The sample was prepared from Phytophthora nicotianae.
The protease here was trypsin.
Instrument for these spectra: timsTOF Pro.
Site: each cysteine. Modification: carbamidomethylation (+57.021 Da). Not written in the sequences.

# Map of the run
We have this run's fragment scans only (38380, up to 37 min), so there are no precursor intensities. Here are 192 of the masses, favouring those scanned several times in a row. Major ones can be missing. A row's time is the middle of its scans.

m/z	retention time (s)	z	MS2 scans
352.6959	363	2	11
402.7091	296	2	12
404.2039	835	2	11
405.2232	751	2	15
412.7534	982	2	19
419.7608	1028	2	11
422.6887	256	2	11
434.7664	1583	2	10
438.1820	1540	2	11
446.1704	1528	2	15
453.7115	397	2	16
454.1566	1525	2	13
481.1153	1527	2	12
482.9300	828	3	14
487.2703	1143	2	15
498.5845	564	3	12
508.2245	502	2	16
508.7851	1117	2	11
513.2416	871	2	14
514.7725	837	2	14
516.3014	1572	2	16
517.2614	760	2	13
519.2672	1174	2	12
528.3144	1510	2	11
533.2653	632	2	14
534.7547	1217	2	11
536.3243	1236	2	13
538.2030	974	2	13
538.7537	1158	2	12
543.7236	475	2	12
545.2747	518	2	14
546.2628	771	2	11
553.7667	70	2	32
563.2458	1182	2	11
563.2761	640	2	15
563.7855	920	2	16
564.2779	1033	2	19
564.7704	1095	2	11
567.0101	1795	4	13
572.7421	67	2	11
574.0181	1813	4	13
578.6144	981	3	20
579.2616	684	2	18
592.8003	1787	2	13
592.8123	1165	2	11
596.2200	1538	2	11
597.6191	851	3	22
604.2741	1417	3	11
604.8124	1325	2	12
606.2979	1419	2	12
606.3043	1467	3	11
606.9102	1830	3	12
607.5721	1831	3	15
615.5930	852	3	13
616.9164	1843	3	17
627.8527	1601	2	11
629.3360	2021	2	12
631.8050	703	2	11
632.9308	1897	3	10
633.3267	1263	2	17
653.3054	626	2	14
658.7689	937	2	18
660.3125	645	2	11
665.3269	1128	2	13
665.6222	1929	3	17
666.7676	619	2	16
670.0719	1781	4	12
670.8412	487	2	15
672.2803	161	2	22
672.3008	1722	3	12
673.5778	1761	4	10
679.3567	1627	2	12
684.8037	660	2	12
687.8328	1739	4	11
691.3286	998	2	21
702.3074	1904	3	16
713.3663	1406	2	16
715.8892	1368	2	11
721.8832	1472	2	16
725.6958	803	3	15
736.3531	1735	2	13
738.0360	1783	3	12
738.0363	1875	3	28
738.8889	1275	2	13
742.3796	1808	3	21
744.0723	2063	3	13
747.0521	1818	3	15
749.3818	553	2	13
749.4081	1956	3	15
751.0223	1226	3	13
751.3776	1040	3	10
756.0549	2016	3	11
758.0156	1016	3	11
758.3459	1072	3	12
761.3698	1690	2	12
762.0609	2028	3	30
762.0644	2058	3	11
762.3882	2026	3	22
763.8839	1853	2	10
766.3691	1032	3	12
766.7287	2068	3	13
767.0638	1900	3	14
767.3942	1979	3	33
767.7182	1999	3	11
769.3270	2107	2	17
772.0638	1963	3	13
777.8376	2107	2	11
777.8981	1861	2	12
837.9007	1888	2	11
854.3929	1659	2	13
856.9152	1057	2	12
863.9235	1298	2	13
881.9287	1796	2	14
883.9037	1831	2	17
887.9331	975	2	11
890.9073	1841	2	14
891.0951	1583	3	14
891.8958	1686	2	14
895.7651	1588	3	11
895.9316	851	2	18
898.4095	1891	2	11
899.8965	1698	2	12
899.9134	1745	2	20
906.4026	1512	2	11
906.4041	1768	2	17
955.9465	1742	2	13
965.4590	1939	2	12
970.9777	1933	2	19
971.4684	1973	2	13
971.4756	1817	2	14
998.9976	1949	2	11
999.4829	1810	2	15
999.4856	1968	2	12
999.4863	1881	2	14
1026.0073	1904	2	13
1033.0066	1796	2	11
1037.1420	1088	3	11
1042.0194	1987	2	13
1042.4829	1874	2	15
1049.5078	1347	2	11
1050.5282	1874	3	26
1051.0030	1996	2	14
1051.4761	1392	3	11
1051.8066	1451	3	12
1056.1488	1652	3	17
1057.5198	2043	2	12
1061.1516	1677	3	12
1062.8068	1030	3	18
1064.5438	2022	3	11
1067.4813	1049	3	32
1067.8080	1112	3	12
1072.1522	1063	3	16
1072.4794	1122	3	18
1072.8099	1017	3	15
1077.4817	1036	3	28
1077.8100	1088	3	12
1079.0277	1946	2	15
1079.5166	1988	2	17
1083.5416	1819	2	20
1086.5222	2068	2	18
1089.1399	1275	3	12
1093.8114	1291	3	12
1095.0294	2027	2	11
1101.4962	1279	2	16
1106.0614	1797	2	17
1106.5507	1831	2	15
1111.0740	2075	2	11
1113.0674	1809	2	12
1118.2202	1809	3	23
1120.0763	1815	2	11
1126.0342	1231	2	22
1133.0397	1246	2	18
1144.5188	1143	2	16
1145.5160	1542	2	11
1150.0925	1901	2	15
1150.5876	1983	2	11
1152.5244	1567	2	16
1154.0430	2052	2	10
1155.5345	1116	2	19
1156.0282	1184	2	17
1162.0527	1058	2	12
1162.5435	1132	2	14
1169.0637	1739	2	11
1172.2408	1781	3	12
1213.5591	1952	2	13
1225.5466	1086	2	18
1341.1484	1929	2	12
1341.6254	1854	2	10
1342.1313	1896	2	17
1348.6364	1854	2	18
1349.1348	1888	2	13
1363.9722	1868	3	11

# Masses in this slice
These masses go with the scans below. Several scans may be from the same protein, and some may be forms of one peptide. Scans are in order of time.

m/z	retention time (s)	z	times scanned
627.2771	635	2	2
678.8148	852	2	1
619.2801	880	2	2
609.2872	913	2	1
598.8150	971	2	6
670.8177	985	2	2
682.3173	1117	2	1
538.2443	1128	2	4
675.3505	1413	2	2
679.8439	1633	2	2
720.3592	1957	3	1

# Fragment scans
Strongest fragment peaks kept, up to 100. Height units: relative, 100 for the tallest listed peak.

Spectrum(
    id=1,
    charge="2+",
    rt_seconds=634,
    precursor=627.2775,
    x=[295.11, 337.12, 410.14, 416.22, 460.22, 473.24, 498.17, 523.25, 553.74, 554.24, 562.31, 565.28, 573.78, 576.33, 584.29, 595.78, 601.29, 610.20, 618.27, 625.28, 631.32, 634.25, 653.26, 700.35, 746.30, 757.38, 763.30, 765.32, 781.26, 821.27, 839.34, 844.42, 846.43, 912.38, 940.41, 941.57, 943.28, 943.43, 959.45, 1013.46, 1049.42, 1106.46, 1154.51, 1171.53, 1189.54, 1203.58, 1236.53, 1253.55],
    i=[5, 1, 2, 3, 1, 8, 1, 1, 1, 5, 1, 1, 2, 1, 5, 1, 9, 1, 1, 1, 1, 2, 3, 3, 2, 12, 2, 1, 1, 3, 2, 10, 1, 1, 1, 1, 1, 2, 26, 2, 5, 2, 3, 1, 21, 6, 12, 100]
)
Explained peaks: 416.22 is y4, 473.24 is y5 +G, 601.29 is y6 +Q, 700.35 is y7 +V, 757.38 is y8 +G, 844.42 is y9 +S, 959.45 is y10 +D, 1106.46 is y11 +M[Oxidation], 553.74 is y11²⁺, 295.11 is b2 +FM[Oxidation], 410.14 is b3 +D, 653.26 is b6 +SGV, 763.30 is b7-H2O, 618.27 is p-H2O²⁺, 1253.55 is p
Leading candidate: FM[Oxidation]DSGVQGPDGK
Confidence in the match: near certain, 99%
Source protein: Cellulose synthase 3 (CesA3, W2K5C6)

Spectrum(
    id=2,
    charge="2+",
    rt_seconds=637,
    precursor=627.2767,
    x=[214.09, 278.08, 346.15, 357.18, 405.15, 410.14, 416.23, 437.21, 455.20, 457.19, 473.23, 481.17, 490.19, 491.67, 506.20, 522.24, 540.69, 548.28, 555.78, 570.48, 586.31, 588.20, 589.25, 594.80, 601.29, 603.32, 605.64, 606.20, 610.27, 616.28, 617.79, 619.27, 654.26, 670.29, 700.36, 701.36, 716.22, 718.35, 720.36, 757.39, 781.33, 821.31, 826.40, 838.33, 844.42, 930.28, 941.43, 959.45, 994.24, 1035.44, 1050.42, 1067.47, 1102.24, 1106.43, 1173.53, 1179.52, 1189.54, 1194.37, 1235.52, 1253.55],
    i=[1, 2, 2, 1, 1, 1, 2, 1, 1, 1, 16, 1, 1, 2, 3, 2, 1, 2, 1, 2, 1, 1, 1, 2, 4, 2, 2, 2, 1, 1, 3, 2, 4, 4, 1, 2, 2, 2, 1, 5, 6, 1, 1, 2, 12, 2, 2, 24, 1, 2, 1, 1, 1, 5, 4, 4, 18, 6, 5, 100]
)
The same precursor as scan 1 and at about the same time. Shared peaks include that scan's b3, y5, y6, y7, y8, y9 and y10.
Explained peaks: 473.23 is y5, 601.29 is y6 +Q, 700.36 is y7 +V, 757.39 is y8 +G, 844.42 is y9 +S, 959.45 is y10 +D, 410.14 is b3 +FM[Oxidation]D, 781.33 is b7, 838.33 is b8 +G, 1050.42 is b10 +PD, 826.40 is y9-H2O, 941.43 is y10-H2O, 821.31 is b8-NH3, 1253.55 is p
Leading candidate: FM[Oxidation]DSGVQGPDGK
Confidence in the match: near certain, 99%
Source protein: Cellulose synthase 3 (CesA3, W2K5C6)

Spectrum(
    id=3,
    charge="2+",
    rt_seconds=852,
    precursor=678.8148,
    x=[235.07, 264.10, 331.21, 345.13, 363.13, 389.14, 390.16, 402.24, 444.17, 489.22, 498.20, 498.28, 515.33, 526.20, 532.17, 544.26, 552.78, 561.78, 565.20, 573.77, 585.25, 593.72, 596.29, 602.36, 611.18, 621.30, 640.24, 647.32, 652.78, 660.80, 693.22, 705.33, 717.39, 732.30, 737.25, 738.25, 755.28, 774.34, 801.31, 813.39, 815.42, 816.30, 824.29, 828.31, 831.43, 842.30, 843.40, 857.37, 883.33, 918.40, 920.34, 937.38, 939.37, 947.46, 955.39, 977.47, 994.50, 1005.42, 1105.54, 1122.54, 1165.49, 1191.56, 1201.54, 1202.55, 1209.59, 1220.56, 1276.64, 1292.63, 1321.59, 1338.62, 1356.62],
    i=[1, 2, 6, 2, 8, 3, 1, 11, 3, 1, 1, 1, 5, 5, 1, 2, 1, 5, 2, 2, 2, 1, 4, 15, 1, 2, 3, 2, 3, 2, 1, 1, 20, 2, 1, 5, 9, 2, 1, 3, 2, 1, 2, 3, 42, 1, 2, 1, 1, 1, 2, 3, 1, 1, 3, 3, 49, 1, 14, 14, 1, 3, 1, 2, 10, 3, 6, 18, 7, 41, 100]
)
Explained peaks: 331.21 is y3 +GVR, 402.24 is y4 +A, 515.33 is y5 +I, 602.36 is y6 +S, 717.39 is y7 +D, 831.43 is y8 +N, 994.50 is y9 +Y, 1122.54 is y10 +Q, 561.78 is y10²⁺, 1209.59 is y11 +S, 235.07 is b2 +M[Oxidation]S, 363.13 is b3 +Q, 526.20 is b4 +Y, 640.24 is b5 +N, 755.28 is b6 +D, 842.30 is b7 +S, 955.39 is b8 +I, 977.47 is y9-NH3, 1105.54 is y10-NH3, 552.78 is y10-H2O²⁺, 1191.56 is y11-H2O, 596.29 is y11-H2O²⁺, 345.13 is b3-H2O, 737.25 is b6-H2O, 738.25 is b6-NH3, 824.29 is b7-H2O, 937.38 is b8-H2O, 1165.49 is b11-NH3, 498.20 is a4, 1356.62 is p
Leading candidate: M[Oxidation]SQYNDSIAGVR
Confidence in the match: near certain, 99%
Source protein: Cellulose synthase 3 (CesA3, W2K5C6)

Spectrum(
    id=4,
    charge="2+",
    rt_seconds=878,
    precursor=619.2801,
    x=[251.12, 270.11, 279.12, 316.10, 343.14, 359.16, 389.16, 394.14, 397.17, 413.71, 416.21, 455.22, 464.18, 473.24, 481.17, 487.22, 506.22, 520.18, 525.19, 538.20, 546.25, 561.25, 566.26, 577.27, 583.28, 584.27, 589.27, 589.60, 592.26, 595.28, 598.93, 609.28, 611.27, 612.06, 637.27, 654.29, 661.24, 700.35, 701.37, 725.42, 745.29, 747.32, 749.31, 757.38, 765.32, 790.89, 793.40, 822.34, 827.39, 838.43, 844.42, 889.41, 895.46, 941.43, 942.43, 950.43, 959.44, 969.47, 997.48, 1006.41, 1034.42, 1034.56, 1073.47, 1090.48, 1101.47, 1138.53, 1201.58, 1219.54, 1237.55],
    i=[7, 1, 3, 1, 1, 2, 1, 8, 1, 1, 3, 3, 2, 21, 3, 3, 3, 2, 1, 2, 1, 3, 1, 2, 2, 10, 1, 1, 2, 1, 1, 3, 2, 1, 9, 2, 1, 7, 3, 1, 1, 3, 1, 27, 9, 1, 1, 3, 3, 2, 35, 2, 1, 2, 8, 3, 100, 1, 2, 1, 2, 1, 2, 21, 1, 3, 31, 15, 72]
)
Relative to scan 2, the neutral mass is about 15.99 Da lighter. The peaks in common include scan 2's y5, y7, y8, y9 and y10. Moved by the same mass: that scan's b3 to 394.14, b7 to 765.32, b8 to 822.34, b10 to 1034.42.
Explained peaks: 416.21 is y4, 473.24 is y5 +G, 700.35 is y7 +VQ, 757.38 is y8 +G, 844.42 is y9 +S, 959.44 is y10 +D, 1090.48 is y11 +M, 279.12 is b2 +FM, 394.14 is b3 +D, 481.17 is b4 +S, 538.20 is b5 +G, 637.27 is b6 +V, 765.32 is b7 +Q, 822.34 is b8 +G, 1034.42 is b10 +PD, 455.22 is y5-H2O, 583.28 is y6-H2O, 584.27 is y6-NH3, 827.39 is y9-NH3, 413.71 is y9-H2O²⁺, 941.43 is y10-H2O, 1073.47 is y11-NH3, 520.18 is b5-H2O, 747.32 is b7-H2O, 251.12 is a2, 1237.55 is p, 270.11 is internal-GPD, 359.16 is internal-DSGV
Leading candidate: FMDSGVQGPDGK
Confidence in the match: near certain, 99%
Source protein: Cellulose synthase 3 (CesA3, W2K5C6)

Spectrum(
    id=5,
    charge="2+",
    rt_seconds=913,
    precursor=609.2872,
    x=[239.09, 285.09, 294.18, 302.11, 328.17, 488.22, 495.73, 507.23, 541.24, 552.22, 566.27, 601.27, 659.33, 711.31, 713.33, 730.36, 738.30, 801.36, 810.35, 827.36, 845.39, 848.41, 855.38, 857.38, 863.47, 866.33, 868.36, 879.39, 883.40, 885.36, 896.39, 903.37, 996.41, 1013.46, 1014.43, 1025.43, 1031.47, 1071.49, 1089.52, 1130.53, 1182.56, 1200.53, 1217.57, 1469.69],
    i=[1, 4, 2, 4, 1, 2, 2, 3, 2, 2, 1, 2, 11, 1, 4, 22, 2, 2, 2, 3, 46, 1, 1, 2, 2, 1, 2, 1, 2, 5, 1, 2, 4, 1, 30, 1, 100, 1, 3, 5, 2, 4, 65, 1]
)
Explained peaks: 294.18 is y2 +FK, 659.33 is y5 +NNH, 730.36 is y6 +A, 845.39 is y7 +D, 1031.47 is y8 +W, 488.22 is b4, 713.33 is y6-NH3, 1013.46 is y8-H2O, 1014.43 is y8-NH3, 507.23 is y8-H2O²⁺, 541.24 is b5-H2O, 1217.57 is p, 302.11 is internal-WD
Leading candidate: SVWDANNHFK
Confidence in the match: near certain, 99%
Source protein: Cellulose synthase 3 (CesA3, W2K5C6)

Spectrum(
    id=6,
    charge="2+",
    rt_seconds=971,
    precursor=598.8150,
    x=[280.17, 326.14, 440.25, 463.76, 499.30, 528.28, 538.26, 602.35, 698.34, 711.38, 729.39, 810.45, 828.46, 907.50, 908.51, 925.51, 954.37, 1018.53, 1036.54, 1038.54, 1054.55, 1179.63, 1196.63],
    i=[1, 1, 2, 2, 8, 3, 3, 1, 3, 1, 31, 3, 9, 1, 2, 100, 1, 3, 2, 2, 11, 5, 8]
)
Explained peaks: 499.30 is y4, 729.39 is y6 +ET, 828.46 is y7 +V, 925.51 is y8 +P, 1054.55 is y9 +E, 698.34 is b7, 711.38 is y6-H2O, 810.45 is y7-H2O, 907.50 is y8-H2O, 1036.54 is y9-H2O, 1196.63 is p
Leading candidate: AAEPVETPNIR
Confidence in the match: near certain, 99%
Source protein: Cellulose synthase 3 (CesA3, W2K5C6)

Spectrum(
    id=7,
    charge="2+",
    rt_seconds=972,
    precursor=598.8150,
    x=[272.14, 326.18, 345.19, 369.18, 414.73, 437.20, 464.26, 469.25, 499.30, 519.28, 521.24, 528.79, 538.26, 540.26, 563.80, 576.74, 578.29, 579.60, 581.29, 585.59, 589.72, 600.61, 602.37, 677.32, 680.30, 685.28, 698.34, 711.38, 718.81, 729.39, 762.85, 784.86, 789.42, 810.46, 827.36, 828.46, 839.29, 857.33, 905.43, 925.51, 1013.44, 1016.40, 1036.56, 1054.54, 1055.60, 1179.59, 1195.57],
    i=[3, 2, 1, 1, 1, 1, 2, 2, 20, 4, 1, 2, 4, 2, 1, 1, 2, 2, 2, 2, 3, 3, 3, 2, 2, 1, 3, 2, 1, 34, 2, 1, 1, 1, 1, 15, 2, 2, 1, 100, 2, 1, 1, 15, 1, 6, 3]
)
Same precursor as scan 6 and at about the same time. Shared peaks include that scan's b7, y4, y6, y7 and y8.
Explained peaks: 499.30 is y4, 729.39 is y6 +ET, 828.46 is y7 +V, 414.73 is y7²⁺, 925.51 is y8 +P, 369.18 is b4, 698.34 is b7 +VET, 711.38 is y6-H2O, 810.46 is y7-H2O, 1036.56 is y9-H2O
Leading candidate: AAEPVETPNIR
Confidence in the match: near certain, 99%
Source protein: Cellulose synthase 3 (CesA3, W2K5C6)

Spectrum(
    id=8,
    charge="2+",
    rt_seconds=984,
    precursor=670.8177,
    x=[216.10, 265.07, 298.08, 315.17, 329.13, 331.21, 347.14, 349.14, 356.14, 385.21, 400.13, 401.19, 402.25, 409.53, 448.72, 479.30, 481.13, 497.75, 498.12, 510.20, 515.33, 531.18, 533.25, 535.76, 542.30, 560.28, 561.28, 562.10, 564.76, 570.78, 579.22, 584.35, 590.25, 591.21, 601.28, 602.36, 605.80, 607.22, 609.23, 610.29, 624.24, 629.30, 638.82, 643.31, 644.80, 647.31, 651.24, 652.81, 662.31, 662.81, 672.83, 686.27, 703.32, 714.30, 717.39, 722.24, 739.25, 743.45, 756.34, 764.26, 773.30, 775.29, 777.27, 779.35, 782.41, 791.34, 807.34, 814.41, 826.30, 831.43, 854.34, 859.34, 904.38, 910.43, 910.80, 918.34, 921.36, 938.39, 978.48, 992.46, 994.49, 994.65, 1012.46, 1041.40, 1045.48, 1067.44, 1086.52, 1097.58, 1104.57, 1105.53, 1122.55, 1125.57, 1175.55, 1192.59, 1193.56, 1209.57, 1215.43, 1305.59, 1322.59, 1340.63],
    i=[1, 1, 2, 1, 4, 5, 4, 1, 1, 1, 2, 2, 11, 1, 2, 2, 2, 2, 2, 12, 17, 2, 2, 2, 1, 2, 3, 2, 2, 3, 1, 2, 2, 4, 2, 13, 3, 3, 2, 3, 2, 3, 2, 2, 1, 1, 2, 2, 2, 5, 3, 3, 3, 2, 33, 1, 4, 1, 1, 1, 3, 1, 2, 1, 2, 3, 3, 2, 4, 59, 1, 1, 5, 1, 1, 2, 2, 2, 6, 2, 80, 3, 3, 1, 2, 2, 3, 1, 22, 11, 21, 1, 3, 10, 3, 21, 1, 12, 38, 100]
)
Against scan 3, this peptide measures about 15.99 Da lighter. Recurring here: scan 3's y4, y5, y6, y7, y8, y9, y10 and y11. Shifted by that mass: that scan's b3 to 347.14, b4 to 510.20, b5 to 624.24, b7 to 826.30.
Explained peaks: 331.21 is y3 +GVR, 402.25 is y4 +A, 515.33 is y5 +I, 602.36 is y6 +S, 717.39 is y7 +D, 831.43 is y8 +N, 994.49 is y9 +Y, 497.75 is y9²⁺, 1122.55 is y10 +Q, 1209.57 is y11 +S, 347.14 is b3 +MSQ, 510.20 is b4 +Y, 624.24 is b5 +N, 826.30 is b7 +DS, 1067.44 is b10 +IAG, 584.35 is y6-H2O, 814.41 is y8-NH3, 1105.53 is y10-NH3, 329.13 is b3-H2O, 607.22 is b5-NH3, 722.24 is b6-NH3, 921.36 is b8-H2O, 662.31 is p-NH3²⁺, 1340.63 is p
Leading candidate: MSQYNDSIAGVR
Confidence in the match: near certain, 99%
Source protein: Cellulose synthase 3 (CesA3, W2K5C6)

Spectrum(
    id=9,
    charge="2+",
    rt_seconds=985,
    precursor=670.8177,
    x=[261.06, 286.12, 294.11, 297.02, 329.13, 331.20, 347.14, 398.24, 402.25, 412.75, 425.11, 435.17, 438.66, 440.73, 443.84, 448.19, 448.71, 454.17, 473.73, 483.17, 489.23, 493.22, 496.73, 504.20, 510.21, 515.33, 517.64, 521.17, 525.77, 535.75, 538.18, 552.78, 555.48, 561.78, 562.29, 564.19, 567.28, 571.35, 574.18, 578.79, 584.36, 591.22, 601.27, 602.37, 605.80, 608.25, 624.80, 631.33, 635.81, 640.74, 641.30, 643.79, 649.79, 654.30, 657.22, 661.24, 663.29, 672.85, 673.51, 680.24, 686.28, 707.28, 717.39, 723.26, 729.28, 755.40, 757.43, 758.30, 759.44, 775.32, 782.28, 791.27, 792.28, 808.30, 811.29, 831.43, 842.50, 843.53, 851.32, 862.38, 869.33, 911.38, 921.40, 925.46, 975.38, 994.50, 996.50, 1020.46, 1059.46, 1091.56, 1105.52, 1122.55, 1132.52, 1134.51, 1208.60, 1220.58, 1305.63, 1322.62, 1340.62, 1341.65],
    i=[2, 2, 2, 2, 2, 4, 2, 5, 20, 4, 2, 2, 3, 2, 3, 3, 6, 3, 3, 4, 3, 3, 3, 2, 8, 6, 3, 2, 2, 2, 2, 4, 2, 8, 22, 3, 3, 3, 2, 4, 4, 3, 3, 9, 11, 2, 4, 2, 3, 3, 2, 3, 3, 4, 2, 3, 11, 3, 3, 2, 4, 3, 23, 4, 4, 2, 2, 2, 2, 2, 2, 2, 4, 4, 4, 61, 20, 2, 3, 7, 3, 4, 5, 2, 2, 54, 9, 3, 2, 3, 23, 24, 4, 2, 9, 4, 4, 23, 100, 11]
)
Same precursor as scan 8 and at about the same time. Shared peaks include that scan's y3, y4, y5, y6, y7, y8, y9 and y10.
Explained peaks: 331.20 is y3 +GVR, 402.25 is y4 +A, 515.33 is y5 +I, 602.37 is y6 +S, 717.39 is y7 +D, 831.43 is y8 +N, 994.50 is y9 +Y, 1122.55 is y10 +Q, 561.78 is y10²⁺, 347.14 is b3 +MSQ, 510.21 is b4 +Y, 584.36 is y6-H2O, 489.23 is y9-NH3²⁺, 1105.52 is y10-NH3, 552.78 is y10-H2O²⁺, 329.13 is b3-H2O, 808.30 is b7-H2O
Leading candidate: MSQYNDSIAGVR
Confidence in the match: near certain, 99%
Source protein: Cellulose synthase 3 (CesA3, W2K5C6)

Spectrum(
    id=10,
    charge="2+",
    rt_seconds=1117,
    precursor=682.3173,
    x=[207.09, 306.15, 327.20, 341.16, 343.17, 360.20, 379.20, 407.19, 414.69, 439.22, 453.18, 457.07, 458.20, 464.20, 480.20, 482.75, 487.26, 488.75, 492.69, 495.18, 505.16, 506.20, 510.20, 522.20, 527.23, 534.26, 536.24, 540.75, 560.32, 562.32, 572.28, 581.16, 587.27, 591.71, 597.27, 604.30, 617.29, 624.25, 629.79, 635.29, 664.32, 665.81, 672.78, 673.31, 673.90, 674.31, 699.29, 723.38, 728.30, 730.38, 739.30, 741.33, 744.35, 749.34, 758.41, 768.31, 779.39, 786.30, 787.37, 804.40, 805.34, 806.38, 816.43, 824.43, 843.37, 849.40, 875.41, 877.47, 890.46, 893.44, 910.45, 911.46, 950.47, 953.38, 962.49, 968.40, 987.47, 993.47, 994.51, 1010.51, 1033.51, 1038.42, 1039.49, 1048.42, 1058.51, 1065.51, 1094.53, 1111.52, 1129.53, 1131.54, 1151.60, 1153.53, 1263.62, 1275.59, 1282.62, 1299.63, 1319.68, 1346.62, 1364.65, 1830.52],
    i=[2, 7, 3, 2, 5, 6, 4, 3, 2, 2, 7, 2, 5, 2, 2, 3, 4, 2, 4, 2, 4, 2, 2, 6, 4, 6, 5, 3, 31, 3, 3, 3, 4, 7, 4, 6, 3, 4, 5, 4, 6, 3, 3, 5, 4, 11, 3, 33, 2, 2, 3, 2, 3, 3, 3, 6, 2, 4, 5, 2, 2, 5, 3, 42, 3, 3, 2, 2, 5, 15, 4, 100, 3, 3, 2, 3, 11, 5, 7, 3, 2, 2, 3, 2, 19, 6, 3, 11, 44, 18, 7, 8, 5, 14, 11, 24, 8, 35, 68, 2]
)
Explained peaks: 560.32 is y5, 723.38 is y6 +Y, 824.43 is y7 +T, 911.46 is y8 +S, 1058.51 is y9 +M[Oxidation], 1129.53 is y10 +A, 306.15 is b3 +SFA, 453.18 is b4 +M[Oxidation], 343.17 is y3-NH3, 893.44 is y8-H2O, 1111.52 is y10-H2O, 522.20 is b5-H2O
Leading candidate: SFAM[Oxidation]STYSIANR
Confidence in the match: near certain, 99%
Source protein: Cellulose synthase 3 (CesA3, W2K5C6)

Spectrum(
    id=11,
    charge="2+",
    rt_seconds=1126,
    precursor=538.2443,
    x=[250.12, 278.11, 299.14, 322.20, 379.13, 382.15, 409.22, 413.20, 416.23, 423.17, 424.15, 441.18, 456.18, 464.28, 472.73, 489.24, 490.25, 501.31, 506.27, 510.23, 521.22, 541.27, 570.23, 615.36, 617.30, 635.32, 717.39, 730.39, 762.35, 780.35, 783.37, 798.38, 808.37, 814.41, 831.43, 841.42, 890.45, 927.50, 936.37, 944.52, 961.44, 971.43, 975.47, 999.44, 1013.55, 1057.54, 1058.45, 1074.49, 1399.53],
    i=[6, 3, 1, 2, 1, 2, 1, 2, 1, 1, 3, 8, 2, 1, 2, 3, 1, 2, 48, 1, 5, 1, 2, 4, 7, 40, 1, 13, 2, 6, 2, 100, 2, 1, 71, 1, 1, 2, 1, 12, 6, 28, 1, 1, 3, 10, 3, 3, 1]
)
Explained peaks: 409.22 is y3 +SFR, 506.27 is y4 +P, 635.32 is y5 +E, 798.38 is y6 +Y, 961.44 is y7 +Y, 278.11 is b2 +NY, 441.18 is b3 +Y, 570.23 is b4 +E, 489.24 is y4-NH3, 617.30 is y5-H2O, 423.17 is b3-H2O, 424.15 is b3-NH3, 250.12 is a2, 456.18 is internal-YYE
Leading candidate: NYYEPSFR
Confidence in the match: near certain, 99%
Source protein: Cellulose synthase 3 (CesA3, W2K5C6)

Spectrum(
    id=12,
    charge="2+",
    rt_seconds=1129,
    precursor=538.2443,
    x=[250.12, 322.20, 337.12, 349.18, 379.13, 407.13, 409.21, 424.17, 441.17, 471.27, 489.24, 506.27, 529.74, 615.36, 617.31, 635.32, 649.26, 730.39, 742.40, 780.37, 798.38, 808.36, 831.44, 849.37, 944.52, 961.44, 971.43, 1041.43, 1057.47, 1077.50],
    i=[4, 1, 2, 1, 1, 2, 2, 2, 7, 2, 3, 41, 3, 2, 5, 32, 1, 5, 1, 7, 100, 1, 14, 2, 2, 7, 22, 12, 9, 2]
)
The same precursor as scan 11 and at about the same time. Shared peaks include that scan's b3, y3, y4, y5, y6 and y7.
Explained peaks: 409.21 is y3 +SFR, 506.27 is y4 +P, 635.32 is y5 +E, 798.38 is y6 +Y, 961.44 is y7 +Y, 441.17 is b3 +NYY, 489.24 is y4-NH3, 617.31 is y5-H2O, 780.37 is y6-H2O, 649.26 is b5-H2O, 250.12 is a2
Leading candidate: NYYEPSFR
Confidence in the match: near certain, 99%
Source protein: Cellulose synthase 3 (CesA3, W2K5C6)

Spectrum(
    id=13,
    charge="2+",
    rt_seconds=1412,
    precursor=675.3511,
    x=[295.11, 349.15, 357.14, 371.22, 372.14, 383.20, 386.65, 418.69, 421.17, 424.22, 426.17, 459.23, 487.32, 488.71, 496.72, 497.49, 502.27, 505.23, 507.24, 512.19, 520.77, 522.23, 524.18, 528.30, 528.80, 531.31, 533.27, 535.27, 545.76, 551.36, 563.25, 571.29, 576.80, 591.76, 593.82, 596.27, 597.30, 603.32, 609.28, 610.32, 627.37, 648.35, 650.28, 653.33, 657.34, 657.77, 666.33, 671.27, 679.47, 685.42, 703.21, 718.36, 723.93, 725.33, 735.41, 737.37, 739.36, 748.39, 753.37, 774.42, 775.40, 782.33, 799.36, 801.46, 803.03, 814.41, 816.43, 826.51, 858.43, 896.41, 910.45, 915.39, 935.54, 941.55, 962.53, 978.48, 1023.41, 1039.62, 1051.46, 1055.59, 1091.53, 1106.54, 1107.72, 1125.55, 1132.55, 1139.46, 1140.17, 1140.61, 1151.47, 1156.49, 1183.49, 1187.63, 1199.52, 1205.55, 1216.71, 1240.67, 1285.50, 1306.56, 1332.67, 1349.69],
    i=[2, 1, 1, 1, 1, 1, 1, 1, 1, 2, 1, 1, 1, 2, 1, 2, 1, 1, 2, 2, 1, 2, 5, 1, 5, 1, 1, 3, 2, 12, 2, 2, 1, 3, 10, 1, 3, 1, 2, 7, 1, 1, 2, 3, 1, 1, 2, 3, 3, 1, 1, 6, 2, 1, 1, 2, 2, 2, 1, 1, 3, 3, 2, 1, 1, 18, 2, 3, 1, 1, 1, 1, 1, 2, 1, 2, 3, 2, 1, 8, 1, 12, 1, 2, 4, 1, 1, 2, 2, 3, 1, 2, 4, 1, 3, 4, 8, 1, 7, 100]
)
Explained peaks: 551.36 is y5, 826.51 is y7 +FK, 941.55 is y8 +D, 1055.59 is y9 +N, 528.30 is y9²⁺, 593.82 is y10²⁺ +M, 295.11 is b2 +YM, 524.18 is b4 +ND, 671.27 is b5 +F, 799.36 is b6 +K, 896.41 is b7 +P, 1106.54 is b9 +PI, 782.33 is b6-NH3, 488.71 is b8-NH3²⁺, 1349.69 is p
Leading candidate: YMNDFKPPIPK
Confidence in the match: near certain, 99%
Source protein: Cellulose synthase 3 (CesA3, W2K5C6)

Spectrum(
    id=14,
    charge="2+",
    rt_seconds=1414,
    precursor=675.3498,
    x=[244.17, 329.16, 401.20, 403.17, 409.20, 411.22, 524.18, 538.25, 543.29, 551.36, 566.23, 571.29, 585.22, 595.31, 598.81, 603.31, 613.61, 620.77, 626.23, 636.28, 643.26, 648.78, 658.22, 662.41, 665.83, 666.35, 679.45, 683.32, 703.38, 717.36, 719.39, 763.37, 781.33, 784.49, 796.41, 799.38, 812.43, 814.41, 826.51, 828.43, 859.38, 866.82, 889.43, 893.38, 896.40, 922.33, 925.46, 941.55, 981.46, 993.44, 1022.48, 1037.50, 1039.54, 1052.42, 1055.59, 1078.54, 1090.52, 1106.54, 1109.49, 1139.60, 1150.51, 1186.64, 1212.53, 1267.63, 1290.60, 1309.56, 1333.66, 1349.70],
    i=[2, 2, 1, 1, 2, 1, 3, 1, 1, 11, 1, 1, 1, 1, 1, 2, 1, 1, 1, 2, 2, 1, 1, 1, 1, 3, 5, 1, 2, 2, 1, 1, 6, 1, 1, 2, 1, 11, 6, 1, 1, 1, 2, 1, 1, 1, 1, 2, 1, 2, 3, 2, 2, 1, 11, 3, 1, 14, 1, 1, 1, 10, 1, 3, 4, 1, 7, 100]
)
The same precursor as scan 13 and at about the same time. The peaks in common include that scan's b4, b7, b9, y5, y7, y8 and y9.
Explained peaks: 244.17 is y2 +PK, 551.36 is y5 +PPI, 679.45 is y6 +K, 826.51 is y7 +F, 941.55 is y8 +D, 1055.59 is y9 +N, 1186.64 is y10 +M, 524.18 is b4, 896.40 is b7 +FKP, 993.44 is b8 +P, 1106.54 is b9 +I, 781.33 is b6-H2O, 1078.54 is a9, 666.35 is p-H2O²⁺, 1349.70 is p
Leading candidate: YMNDFKPPIPK
Confidence in the match: near certain, 99%
Source protein: Cellulose synthase 3 (CesA3, W2K5C6)

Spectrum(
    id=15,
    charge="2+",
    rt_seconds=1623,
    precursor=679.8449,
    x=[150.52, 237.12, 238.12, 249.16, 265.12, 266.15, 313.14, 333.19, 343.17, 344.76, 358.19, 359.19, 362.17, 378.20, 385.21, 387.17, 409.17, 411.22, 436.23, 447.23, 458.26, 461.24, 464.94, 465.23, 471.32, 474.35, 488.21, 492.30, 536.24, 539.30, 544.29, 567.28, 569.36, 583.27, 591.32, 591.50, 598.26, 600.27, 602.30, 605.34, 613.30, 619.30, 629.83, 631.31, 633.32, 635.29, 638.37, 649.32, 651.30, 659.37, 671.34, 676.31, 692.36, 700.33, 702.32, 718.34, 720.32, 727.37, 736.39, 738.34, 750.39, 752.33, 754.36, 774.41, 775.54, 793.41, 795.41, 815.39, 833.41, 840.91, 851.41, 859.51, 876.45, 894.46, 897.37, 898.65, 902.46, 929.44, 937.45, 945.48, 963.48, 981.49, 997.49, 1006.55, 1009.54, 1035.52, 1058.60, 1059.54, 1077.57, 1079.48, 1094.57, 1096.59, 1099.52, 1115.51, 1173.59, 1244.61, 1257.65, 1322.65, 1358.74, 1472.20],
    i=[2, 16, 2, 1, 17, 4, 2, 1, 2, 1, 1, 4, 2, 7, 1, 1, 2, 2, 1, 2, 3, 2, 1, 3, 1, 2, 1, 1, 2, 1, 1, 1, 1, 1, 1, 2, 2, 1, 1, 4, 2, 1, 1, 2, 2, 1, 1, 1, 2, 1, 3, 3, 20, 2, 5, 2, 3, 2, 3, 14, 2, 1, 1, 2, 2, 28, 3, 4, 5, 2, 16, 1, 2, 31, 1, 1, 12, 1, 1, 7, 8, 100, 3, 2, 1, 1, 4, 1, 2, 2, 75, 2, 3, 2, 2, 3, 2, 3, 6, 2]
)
Explained peaks: 359.19 is y3 +DPK, 458.26 is y4 +V, 605.34 is y5 +F, 692.36 is y6 +S, 793.41 is y7 +T, 894.46 is y8 +T, 981.49 is y9 +S, 1094.57 is y10 +L, 1257.65 is y11 +Y, 265.12 is b2 +TY, 378.20 is b3 +L, 465.23 is b4 +S, 754.36 is b7 +TTS, 876.45 is y8-H2O, 963.48 is y9-H2O, 447.23 is b4-H2O, 649.32 is b6-H2O, 237.12 is a2, 671.34 is p-NH3²⁺, 362.17 is internal-FVD
Leading candidate: TYLSTTSFVDPK
Confidence in the match: near certain, 99%
Source protein: Cellulose synthase 3 (CesA3, W2K5C6)

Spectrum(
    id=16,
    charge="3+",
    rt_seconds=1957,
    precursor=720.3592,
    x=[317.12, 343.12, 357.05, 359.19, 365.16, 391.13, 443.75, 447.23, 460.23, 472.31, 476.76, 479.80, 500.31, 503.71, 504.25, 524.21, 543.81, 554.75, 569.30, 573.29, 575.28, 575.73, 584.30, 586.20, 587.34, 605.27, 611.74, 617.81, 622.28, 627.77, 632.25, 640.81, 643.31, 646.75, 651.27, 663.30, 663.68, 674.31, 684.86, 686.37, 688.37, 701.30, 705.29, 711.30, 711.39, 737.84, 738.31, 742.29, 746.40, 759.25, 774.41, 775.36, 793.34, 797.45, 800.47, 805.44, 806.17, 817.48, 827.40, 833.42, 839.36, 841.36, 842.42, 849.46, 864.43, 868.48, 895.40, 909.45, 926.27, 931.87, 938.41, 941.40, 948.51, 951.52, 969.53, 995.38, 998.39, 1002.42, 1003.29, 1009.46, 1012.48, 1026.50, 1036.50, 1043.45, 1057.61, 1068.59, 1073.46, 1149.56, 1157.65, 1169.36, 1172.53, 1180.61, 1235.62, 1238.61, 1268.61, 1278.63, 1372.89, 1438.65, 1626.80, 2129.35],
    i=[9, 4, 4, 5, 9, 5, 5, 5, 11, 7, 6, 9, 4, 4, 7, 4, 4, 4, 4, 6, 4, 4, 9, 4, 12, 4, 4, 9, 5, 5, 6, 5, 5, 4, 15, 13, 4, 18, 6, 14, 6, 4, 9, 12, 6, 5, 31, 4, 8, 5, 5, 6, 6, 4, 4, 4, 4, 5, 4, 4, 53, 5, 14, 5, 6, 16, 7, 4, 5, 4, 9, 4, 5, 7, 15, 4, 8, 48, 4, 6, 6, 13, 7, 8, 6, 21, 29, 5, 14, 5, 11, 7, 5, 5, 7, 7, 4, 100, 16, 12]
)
Explained peaks: 504.25 is y5, 651.27 is y6 +M[Oxidation], 738.31 is y7 +S, 839.36 is y8 +T, 1002.42 is y9 +Y, 1073.46 is y10 +A, 1172.53 is y11 +V, 909.45 is y18²⁺, 686.37 is b7, 1157.65 is b12, 674.31 is y7-CH4SO, 775.36 is y8-CH4SO, 1009.46 is y10-CH4SO, 569.30 is b6-H2O, 868.48 is b9-H2O, 969.53 is b10-H2O, 1068.59 is b11-H2O, 391.13 is internal-M[Oxidation]QD
Leading candidate: LIDSSAVLSTVAYTSM[Oxidation]QDGGK
Confidence in the match: very likely, 90%
Source protein: Cellulose synthase 3 (CesA3, W2K5C6)

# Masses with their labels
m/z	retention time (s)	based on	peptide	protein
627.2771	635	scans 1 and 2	FM[Oxidation]DSGVQGPDGK	CesA3
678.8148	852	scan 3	M[Oxidation]SQYNDSIAGVR	CesA3
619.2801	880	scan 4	FMDSGVQGPDGK	CesA3
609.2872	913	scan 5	SVWDANNHFK	CesA3
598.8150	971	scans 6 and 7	AAEPVETPNIR	CesA3
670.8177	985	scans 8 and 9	MSQYNDSIAGVR	CesA3
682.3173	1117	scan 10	SFAM[Oxidation]STYSIANR	CesA3
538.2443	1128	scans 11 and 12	NYYEPSFR	CesA3
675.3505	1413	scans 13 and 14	YMNDFKPPIPK	CesA3
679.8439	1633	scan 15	TYLSTTSFVDPK	CesA3
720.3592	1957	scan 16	LIDSSAVLSTVAYTSM[Oxidation]QDGGK	CesA3

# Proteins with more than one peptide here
- Scans 1, 2, 3, 4, 5, 6, 7, 8, 9, 10, 11, 12, 13, 14, 15 and 16: 9 peptides of Cellulose synthase 3 (CesA3, W2K5C6). These scans cover residues 176-196, 332-343, 361-415, 532-542 and 591-600 of its 1142 residues.